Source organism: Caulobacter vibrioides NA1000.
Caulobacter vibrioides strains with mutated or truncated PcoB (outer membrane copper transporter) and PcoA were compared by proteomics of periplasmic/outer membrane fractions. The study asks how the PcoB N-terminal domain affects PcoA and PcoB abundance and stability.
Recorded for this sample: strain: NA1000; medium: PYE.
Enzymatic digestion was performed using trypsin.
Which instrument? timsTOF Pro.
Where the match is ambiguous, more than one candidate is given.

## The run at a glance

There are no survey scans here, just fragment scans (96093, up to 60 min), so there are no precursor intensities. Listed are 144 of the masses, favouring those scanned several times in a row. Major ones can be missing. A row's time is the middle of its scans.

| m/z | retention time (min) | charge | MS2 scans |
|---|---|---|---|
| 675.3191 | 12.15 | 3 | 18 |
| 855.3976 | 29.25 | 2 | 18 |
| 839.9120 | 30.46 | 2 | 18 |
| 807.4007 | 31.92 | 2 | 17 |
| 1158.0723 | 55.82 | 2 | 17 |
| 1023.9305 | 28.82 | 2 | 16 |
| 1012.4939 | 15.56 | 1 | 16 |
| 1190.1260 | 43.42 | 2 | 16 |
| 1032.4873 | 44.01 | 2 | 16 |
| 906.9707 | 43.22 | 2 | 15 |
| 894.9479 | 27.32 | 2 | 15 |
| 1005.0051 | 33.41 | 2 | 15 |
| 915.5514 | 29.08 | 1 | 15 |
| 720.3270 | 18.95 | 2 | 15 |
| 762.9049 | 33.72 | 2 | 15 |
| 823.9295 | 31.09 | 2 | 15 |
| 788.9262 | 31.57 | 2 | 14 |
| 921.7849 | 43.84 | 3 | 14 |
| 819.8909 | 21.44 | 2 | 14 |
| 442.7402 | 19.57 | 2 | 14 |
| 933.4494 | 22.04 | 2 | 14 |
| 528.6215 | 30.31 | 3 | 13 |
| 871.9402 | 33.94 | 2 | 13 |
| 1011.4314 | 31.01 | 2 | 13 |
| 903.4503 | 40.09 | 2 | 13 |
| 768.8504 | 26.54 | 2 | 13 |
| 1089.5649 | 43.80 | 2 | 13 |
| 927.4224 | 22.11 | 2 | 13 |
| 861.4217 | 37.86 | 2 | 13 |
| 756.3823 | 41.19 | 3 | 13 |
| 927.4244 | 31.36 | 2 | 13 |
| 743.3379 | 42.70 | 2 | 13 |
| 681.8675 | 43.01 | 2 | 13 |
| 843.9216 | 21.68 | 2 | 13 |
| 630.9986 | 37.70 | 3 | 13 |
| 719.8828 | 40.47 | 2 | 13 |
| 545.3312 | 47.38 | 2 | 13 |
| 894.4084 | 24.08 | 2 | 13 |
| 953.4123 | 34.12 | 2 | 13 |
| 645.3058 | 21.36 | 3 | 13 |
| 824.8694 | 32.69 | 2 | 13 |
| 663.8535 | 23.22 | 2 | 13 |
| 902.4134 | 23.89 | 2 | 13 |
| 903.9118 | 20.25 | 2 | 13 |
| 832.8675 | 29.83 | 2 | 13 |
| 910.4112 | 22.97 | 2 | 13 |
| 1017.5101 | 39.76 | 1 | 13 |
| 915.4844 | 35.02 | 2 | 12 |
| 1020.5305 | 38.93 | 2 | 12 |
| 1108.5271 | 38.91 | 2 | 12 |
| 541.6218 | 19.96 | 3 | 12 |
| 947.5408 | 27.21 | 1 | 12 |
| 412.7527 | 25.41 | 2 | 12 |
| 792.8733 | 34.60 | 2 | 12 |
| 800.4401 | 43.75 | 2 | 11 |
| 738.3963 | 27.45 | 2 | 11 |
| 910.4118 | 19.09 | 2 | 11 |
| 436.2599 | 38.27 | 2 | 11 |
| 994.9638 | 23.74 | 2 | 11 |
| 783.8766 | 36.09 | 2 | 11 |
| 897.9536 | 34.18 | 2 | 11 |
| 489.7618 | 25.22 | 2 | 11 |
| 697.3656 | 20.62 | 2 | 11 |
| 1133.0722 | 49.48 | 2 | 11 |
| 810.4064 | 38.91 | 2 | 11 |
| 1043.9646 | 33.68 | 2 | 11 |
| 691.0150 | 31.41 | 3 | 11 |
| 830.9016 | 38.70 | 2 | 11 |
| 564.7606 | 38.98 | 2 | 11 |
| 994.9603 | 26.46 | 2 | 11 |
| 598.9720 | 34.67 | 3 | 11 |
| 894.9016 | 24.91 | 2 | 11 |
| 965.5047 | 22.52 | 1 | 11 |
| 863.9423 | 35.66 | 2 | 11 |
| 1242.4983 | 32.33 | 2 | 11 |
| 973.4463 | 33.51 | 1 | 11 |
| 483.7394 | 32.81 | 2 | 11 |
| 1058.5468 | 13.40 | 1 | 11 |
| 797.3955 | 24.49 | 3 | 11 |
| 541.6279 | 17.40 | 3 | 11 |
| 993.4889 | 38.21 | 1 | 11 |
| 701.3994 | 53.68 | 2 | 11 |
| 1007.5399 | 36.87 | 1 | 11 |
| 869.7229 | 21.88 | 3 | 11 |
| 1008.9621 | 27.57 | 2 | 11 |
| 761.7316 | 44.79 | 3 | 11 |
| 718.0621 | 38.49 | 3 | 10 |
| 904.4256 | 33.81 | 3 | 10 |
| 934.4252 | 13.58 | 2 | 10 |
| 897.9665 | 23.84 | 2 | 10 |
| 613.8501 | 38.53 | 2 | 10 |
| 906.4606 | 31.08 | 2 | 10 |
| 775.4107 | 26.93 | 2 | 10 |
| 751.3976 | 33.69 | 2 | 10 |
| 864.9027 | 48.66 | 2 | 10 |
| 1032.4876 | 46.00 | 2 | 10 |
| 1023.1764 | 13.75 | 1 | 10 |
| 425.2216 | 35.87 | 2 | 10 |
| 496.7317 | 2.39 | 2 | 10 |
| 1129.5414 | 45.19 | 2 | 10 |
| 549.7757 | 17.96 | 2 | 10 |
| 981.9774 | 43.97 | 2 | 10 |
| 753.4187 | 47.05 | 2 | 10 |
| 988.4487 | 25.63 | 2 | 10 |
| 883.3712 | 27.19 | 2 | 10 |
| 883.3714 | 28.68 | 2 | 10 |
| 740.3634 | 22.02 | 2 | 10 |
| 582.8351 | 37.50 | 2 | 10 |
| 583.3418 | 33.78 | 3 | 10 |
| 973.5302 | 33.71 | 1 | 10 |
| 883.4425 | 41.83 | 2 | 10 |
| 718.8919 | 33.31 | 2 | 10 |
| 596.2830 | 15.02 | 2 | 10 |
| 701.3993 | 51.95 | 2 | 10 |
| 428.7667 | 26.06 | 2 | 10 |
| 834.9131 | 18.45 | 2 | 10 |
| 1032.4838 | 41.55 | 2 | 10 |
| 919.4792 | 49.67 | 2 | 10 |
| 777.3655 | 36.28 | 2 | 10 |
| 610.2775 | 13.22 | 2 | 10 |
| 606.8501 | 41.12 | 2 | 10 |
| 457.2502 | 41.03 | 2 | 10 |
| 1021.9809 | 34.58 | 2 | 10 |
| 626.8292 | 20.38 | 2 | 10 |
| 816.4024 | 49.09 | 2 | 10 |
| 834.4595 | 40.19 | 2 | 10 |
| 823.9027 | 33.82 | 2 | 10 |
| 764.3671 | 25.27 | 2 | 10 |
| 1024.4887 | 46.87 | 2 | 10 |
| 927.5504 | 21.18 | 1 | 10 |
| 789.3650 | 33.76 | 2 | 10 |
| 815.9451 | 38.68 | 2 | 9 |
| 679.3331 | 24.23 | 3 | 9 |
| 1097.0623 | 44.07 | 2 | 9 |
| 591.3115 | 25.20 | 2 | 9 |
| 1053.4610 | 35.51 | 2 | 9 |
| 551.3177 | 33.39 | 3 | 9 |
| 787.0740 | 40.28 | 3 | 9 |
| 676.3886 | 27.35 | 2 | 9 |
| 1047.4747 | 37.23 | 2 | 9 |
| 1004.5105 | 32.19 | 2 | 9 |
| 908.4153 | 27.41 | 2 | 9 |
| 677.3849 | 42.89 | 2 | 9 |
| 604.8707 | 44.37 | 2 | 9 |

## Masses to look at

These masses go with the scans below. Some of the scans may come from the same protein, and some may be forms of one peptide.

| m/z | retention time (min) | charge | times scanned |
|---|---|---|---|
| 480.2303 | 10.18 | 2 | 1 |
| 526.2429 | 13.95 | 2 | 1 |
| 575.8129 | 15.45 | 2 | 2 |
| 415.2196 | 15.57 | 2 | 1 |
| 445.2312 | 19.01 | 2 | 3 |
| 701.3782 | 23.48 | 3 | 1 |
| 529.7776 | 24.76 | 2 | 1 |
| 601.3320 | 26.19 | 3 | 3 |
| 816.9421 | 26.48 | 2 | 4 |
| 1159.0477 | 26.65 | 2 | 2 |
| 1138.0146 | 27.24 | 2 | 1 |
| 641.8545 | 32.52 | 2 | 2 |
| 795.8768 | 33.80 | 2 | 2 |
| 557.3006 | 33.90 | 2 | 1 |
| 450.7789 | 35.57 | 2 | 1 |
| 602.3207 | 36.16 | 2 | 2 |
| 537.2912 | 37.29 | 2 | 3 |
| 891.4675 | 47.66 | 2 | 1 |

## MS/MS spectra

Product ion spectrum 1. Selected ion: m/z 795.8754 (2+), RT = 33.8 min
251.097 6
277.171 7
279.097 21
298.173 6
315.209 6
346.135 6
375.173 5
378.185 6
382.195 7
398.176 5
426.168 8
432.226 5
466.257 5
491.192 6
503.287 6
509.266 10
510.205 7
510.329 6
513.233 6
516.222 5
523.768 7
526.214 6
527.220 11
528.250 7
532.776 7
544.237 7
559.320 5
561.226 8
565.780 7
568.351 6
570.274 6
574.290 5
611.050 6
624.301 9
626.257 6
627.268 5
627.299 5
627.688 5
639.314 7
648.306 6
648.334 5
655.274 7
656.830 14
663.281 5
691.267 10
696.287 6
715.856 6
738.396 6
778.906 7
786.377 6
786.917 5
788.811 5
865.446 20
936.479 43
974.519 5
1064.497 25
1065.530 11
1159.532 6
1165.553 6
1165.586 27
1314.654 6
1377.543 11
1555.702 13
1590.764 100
Top candidate: YDFTQAQIDAYGAK
Confidence: 0.99
Interpreted peaks:
936.479,y9
1165.586,y11
279.097,b2
865.446,y8
656.830,y12^2+
527.220,b4
509.266,y5
624.301,y6
426.168,b3
523.768,y10-H2O^2+
532.776,y10^2+
655.274,b5
648.306,y12-NH3^2+
398.176,a3
574.290,y11-H2O^2+

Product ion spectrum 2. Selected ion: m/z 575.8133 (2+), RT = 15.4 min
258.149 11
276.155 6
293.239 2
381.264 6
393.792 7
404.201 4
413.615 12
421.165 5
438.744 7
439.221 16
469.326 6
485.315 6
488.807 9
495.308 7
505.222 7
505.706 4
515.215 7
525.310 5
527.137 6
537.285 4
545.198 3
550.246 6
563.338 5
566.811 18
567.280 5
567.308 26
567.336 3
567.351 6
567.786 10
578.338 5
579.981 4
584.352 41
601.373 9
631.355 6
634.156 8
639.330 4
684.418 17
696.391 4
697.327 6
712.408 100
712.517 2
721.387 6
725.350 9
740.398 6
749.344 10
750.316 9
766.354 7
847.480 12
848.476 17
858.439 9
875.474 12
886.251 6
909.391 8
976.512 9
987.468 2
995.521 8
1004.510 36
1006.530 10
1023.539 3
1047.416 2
Top candidate: RLGVSAQYEK
Confidence: 0.99
Interpreted peaks:
712.408,b7
584.352,b6
1004.510,b9
567.308,parent-NH3^2+
566.811,parent-H2O^2+
684.418,a7
439.221,y3
875.474,b8
847.480,a8
258.149,y2-H2O
858.439,b8-NH3
725.350,y6
976.512,y9-H2O
495.308,b5-H2O
276.155,y2
550.246,y4-NH3
567.280,y4
404.201,y7-NH3^2+

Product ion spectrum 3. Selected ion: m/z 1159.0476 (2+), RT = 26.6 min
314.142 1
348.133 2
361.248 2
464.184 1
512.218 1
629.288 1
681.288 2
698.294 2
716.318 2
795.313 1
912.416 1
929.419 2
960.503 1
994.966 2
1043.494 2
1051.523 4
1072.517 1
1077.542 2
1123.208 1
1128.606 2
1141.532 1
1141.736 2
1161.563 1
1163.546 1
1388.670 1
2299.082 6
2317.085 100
Top candidate: TDGGQASVNVNAQDAQEGDVTIK
Confidence: 0.60
Interpreted peaks:
2317.085,parent
1043.494,b11
361.248,y3
929.419,b10
716.318,b8
960.503,y9
1388.670,y13
912.416,b10-NH3
512.218,b6-H2O

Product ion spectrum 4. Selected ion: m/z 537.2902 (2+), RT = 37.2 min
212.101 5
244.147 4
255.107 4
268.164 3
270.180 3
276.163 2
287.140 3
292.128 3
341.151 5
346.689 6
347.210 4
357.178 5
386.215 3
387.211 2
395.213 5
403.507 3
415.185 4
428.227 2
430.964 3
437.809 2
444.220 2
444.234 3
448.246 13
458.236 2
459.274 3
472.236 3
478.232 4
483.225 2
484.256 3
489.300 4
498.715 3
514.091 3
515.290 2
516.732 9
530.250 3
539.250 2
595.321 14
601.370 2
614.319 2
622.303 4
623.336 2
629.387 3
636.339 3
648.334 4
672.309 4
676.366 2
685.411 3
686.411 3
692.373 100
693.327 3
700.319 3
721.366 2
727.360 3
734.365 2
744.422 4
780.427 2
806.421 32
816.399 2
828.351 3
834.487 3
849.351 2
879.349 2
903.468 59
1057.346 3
Top candidate: GLPNPFTATR
Confidence: 0.99
Interpreted peaks:
692.373,y6
903.468,y8
806.421,y7
595.321,y5
448.246,y4
346.689,y6^2+
212.101,internal PN
347.210,y3
268.164,b3
276.163,y2

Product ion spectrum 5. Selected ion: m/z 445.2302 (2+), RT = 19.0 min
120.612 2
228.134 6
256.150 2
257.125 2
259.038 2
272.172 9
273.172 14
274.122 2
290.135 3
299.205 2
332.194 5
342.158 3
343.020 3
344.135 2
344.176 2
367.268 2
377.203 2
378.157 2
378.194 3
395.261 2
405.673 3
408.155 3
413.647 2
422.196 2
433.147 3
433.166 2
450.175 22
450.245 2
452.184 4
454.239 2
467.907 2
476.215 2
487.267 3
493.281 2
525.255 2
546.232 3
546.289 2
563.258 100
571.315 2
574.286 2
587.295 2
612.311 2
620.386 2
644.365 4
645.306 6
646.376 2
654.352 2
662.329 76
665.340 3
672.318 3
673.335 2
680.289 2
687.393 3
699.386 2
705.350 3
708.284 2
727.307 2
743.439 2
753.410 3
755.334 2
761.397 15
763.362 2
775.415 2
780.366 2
Top candidate: GAVVLC[+57.0215]DR
Confidence: 0.99
Interpreted peaks:
563.258,y4
662.329,y5
450.175,y3
761.397,y6
645.306,y5-NH3
228.134,b3
433.147,y3-NH3
546.232,y4-NH3
274.122,internal LC[+57.0215]

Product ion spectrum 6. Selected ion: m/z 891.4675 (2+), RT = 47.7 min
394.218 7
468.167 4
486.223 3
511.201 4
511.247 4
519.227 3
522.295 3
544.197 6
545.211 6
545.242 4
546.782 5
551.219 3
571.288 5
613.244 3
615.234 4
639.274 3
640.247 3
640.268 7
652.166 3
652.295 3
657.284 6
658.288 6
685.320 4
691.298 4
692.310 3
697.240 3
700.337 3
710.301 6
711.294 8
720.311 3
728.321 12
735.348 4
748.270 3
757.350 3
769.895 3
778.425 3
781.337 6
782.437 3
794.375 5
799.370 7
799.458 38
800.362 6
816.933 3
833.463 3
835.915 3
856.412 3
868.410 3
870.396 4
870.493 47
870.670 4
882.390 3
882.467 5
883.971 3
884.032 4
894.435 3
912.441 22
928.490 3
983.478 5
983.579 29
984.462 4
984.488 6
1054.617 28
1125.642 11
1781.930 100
Top candidate: LNGGDAEAALAPIEAELK
Confidence: 0.90
Interpreted peaks:
1781.930,parent
870.493,y8
799.458,y7
983.579,y9
1054.617,y10
912.441,b10
728.321,b8
1125.642,y11
711.294,b8-NH3
984.488,b11 isotope
657.284,b7
983.478,b11
882.467,parent-H2O^2+
639.274,b7-H2O
782.437,y7-NH3
894.435,b10-H2O

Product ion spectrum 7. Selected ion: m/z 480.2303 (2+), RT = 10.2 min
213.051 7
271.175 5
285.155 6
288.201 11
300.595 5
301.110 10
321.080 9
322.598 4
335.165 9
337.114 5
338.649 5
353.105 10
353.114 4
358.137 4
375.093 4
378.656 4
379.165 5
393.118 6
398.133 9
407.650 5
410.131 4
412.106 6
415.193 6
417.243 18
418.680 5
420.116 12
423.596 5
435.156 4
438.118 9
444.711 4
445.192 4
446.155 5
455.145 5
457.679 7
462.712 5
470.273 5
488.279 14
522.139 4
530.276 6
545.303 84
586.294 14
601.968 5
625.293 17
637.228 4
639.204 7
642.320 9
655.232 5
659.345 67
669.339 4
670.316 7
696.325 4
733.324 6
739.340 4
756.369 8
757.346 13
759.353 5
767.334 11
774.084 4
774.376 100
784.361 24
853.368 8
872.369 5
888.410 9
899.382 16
Top candidate: ANDNGAEIR
Confidence: 0.99
Interpreted peaks:
774.376,y7
545.303,y5
659.345,y6
417.243,y3
488.279,y4
757.346,y7-NH3
767.334,b8-H2O
288.201,y2
301.110,b3
398.133,b4-NH3
642.320,y6-NH3
888.410,y8
756.369,y7-H2O
455.145,b5-NH3
271.175,y2-NH3
470.273,y4-H2O
655.232,b7-NH3
444.711,y8^2+
358.137,internal DNGA

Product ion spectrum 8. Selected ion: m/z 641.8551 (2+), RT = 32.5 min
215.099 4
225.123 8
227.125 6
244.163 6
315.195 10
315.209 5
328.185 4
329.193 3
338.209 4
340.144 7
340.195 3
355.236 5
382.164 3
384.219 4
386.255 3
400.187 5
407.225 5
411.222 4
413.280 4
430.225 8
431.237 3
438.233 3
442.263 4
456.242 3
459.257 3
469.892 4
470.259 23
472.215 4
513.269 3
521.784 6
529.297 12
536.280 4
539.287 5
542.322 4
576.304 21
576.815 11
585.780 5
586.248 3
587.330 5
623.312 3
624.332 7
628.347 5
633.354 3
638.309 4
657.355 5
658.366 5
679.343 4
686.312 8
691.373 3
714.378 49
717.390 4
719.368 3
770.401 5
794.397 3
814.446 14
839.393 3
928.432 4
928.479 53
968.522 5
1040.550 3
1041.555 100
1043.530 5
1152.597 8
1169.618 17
Top candidate: IQIDVGQVDAPK
Confidence: 0.99
Interpreted peaks:
1041.555,y10
928.479,y9
714.378,y7
470.259,b4
576.304,y11-H2O^2+
1169.618,y11
529.297,y5
1152.597,y11-NH3
225.123,b2-NH3
430.225,y4
244.163,y2
657.355,y6
968.522,b9
407.225,y8^2+
355.236,b3
338.209,b3-NH3
442.263,a4
328.185,internal IDV
456.242,internal QIDV

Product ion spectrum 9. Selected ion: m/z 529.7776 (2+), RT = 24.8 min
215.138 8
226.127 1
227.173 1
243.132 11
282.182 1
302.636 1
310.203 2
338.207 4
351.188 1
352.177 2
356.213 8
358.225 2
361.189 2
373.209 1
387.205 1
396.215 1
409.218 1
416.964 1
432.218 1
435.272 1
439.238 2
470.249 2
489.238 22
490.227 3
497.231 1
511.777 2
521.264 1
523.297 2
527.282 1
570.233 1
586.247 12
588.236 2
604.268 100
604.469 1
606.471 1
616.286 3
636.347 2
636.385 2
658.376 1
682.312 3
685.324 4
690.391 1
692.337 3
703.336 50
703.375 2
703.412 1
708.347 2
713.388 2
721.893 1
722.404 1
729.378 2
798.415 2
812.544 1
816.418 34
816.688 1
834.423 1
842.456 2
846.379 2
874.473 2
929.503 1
Top candidate: ELLVN[+0.9840]GAADR
Confidence: 0.99
Interpreted peaks:
604.268,y6
703.336,y7
816.418,y8
489.238,y5
586.247,y6-H2O
243.132,b2
356.213,b3
215.138,a2
685.324,y7-H2O
338.207,b3-H2O
352.177,y7^2+
361.189,y3
798.415,y8-H2O
929.503,y9
302.636,y6^2+
521.264,parent-NH3^2+
227.173,internal LL
432.218,y4

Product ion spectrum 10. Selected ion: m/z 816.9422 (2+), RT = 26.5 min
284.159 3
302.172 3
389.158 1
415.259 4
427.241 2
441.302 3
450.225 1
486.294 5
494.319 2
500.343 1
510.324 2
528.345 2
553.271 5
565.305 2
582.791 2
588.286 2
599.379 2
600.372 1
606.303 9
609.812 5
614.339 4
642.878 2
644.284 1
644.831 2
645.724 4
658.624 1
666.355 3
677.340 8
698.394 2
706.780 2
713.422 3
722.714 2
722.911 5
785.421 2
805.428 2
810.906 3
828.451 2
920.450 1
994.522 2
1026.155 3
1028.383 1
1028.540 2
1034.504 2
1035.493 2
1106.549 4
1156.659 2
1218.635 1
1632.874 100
Top candidate: STLILANDKAPNGYR
Confidence: 0.99
Interpreted peaks:
1632.874,parent
606.303,y5
677.340,y6
553.271,y10^2+
722.911,y13^2+
609.812,y11^2+
415.259,b4
302.172,b3
666.355,y12^2+
284.159,b3-H2O
713.422,b7
510.324,b5-H2O
599.379,b6
1034.504,y9
528.345,b5
828.451,b8
805.428,y7
920.450,y8
1218.635,y11
500.343,a5

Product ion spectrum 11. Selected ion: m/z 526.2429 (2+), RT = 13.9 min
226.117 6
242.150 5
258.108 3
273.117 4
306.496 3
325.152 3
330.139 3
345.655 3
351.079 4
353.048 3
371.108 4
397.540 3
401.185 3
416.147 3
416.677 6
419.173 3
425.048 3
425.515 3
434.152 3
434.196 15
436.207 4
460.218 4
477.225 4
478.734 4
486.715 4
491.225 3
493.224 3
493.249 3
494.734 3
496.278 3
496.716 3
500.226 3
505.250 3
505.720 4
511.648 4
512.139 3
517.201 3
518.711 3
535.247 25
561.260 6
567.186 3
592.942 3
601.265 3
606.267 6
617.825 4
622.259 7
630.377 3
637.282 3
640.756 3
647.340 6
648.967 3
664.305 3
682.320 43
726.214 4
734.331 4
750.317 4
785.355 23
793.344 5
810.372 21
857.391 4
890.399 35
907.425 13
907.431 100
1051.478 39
Top candidate: GSPQFTSGDR
Confidence: 0.99
Interpreted peaks:
682.320,y6
1051.478,parent
890.399,y8-NH3
535.247,y5
810.372,y7
434.196,y4
907.425,y8
793.344,y7-NH3
273.117,y2-NH3
460.218,internal SPQF
664.305,y6-H2O
330.139,y3-NH3
601.265,b6-NH3

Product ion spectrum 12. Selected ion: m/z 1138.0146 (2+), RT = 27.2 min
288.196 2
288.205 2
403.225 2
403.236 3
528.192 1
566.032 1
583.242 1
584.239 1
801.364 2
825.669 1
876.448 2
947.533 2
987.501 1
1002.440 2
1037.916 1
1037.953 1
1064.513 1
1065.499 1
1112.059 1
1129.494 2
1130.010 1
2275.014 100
Top candidate: ISAAADGQSC[+57.0215]SYTSSEGTVDLR
Confidence: 0.90
Interpreted peaks:
2275.014,parent
403.225,y3
801.364,b9
876.448,y8
1002.440,y19^2+
1129.494,parent-NH3^2+
288.205,y2
1064.513,y10
1037.953,y20^2+

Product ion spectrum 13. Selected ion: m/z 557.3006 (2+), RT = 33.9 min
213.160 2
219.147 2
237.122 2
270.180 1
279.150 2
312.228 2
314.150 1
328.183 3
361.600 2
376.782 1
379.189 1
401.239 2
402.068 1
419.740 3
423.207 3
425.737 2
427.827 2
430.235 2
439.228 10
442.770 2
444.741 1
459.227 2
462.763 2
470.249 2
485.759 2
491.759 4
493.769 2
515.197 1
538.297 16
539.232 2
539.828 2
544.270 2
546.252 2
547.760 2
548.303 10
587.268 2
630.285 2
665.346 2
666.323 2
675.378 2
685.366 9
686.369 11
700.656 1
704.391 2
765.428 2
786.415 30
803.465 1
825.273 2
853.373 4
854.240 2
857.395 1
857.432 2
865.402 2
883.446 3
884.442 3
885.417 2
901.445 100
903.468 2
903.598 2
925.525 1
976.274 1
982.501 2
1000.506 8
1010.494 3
Top candidate: LVDTFVTYR
Confidence: 0.99
Interpreted peaks:
901.445,y7
786.415,y6
538.297,y4
439.228,y3
548.303,parent-H2O^2+
685.366,y5
1000.506,y8
491.759,y8-H2O^2+
328.183,b3
982.501,y8-H2O
213.160,b2
675.378,b6

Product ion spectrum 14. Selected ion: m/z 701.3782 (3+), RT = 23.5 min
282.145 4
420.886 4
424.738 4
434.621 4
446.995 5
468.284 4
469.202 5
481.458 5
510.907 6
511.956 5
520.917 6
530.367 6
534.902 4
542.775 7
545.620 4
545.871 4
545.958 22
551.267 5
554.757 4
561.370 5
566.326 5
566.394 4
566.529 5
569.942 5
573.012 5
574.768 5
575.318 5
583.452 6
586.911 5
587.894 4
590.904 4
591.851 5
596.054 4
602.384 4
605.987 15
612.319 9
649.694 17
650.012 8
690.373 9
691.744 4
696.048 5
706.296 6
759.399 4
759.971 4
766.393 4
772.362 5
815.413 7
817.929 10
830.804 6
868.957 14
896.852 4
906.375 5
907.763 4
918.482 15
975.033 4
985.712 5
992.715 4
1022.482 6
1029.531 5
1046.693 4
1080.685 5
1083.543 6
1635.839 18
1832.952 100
Top candidate: GVIPTPSAPAKPPEAQGGKDGK
Confidence: 0.60
Interpreted peaks:
1832.952,y19
817.929,y17^2+
690.373,y14^2+
1083.543,y11
468.284,b5

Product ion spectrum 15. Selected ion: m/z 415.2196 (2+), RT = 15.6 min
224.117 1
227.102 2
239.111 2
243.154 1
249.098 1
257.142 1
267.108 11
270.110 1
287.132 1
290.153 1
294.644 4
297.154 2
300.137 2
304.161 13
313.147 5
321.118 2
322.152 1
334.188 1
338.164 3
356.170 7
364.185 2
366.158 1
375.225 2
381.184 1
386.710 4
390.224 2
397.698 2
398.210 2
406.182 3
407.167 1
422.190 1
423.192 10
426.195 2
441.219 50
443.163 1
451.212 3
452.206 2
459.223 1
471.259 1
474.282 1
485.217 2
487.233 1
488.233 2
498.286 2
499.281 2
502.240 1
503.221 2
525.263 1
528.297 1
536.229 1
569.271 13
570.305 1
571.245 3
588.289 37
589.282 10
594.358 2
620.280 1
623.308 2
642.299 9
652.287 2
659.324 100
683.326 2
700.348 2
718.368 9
Top candidate: GLAFHER
Confidence: 0.99
Interpreted peaks:
659.324,y5
441.219,y3
588.289,y4
304.161,y2
267.108,internal HE
642.299,y5-NH3
356.170,internal AFH
294.644,y4^2+
386.710,y6^2+
485.217,internal AFHE
239.111,internal HE-CO
287.132,y2-NH3
249.098,internal HE-H2O

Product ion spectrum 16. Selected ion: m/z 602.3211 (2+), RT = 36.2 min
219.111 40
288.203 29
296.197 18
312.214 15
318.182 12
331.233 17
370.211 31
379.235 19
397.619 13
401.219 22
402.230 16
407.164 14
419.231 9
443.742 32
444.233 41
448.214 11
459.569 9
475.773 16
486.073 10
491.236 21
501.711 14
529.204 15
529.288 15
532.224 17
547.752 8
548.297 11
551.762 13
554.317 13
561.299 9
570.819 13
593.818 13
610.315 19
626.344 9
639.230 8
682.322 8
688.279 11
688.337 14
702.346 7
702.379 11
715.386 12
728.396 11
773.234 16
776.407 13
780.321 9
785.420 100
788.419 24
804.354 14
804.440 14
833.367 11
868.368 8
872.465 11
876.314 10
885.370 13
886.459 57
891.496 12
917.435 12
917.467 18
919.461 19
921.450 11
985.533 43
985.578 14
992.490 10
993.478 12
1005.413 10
Top candidate: AFVTPEGVDLR
Confidence: 0.99
Interpreted peaks:
785.420,y7
886.459,y8
985.533,y9
219.111,b2
443.742,y8^2+
288.203,y2
401.219,b4-H2O
593.818,parent-NH3^2+
318.182,b3
419.231,b4
702.346,b7

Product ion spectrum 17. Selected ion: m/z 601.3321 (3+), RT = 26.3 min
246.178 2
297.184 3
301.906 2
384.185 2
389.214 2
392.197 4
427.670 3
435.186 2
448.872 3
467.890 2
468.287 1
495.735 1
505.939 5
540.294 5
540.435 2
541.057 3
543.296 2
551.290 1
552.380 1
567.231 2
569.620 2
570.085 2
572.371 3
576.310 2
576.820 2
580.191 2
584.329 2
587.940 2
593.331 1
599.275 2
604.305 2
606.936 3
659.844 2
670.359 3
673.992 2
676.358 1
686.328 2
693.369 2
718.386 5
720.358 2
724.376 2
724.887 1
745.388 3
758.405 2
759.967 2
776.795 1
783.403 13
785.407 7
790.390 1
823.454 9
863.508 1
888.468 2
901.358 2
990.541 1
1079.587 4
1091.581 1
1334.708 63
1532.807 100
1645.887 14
Top candidate: GVIPTPSAPAKPPEAQGGK
Confidence: 0.90
Interpreted peaks:
1532.807,y16
1334.708,y14
1645.887,y17
783.403,y8
823.454,y17^2+
540.294,y11^2+
718.386,y15^2+
392.197,y8^2+
1079.587,y11
758.405,y16-NH3^2+
389.214,y4
468.287,b5

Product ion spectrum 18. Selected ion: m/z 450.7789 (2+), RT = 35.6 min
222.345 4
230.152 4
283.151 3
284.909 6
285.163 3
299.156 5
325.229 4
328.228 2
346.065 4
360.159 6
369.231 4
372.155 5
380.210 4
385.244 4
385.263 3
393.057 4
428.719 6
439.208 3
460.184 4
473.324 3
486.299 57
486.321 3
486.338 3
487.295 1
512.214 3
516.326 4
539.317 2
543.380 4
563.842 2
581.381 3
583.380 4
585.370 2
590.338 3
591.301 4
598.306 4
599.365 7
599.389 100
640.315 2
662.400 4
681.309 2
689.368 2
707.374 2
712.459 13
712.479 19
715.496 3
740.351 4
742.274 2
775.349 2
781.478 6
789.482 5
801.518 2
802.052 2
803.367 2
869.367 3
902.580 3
Top candidate: TSILTLPR
Confidence: 0.95
Interpreted peaks:
599.389,y5
486.299,y4
712.479,y6
781.478,y7-H2O
385.263,y3
581.381,y5-H2O

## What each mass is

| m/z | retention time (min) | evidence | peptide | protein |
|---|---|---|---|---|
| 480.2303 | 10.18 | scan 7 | ANDNGAEIR | Exported protein (A0A0H3C6U0) |
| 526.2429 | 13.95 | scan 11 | GSPQFTSGDR | CC_0911 |
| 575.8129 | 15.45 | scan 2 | RLGVSAQYEK | CC_0911 |
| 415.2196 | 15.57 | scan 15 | GLAFHER | tmk |
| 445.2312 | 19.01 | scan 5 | GAVVLC[+57.0215]DR | tmk |
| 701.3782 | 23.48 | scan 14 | GVIPTPSAPAKPPEAQGGKDGK (uncertain) | Exported protein (A0A0H3C6U0), if the peptide is right |
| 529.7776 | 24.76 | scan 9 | ELLVN[+0.9840]GAADR | tmk |
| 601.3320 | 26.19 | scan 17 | GVIPTPSAPAKPPEAQGGK | Exported protein (A0A0H3C6U0) |
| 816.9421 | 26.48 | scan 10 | STLILANDKAPNGYR | Exported protein (A0A0H3C6U0) |
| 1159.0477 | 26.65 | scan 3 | TDGGQASVNVNAQDAQEGDVTIK (uncertain) | Exported protein (A0A0H3C6U0), if the peptide is right |
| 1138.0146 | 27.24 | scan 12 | ISAAADGQSC[+57.0215]SYTSSEGTVDLR | Exported protein (A0A0H3C6U0) |
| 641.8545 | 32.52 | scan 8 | IQIDVGQVDAPK | CC_0911 |
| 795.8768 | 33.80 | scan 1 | YDFTQAQIDAYGAK | RDD family membrane protein (A0A0H3C5U9) |
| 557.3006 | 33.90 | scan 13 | LVDTFVTYR | CC_0911 |
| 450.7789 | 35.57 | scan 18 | TSILTLPR | Uncharacterized protein (A0A0H3CAD6) |
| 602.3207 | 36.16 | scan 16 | AFVTPEGVDLR | RDD family membrane protein (A0A0H3C5U9) |
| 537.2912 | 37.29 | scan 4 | GLPNPFTATR | Anthranilate synthase component II/para-aminobenzoate synthase glutamine amidotransferase component II (A0A0H3C7W3) |
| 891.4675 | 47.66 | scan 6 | LNGGDAEAALAPIEAELK | Exported protein (A0A0H3C6U0) |

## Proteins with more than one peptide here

- Scans 1 and 16: 2 peptides of RDD family membrane protein (CCNA_00604, A0A0H3C5U9). These scans cover residues 14-24 and 211-224 of its 293 residues.
- Scans 2, 8, 11 and 13: 4 peptides of Uncharacterized protein CC_0911 (CC_0911, P33976). These scans cover residues 119-128, 136-147, 190-198 and 241-250 of its 493 residues.
- Scans 5, 9 and 15: 3 peptides of Thymidylate kinase (tmk, Q9RQJ9). These scans cover residues 52-61, 90-97 and 160-166 of its 208 residues.
- Scans 6, 7, 10, 12 and 17: 5 peptides of Exported protein (CCNA_01521, A0A0H3C6U0). These scans cover residues 60-81, 85-121, 194-202 and 212-226 of its 271 residues. Scans 3 and 14 may belong here too.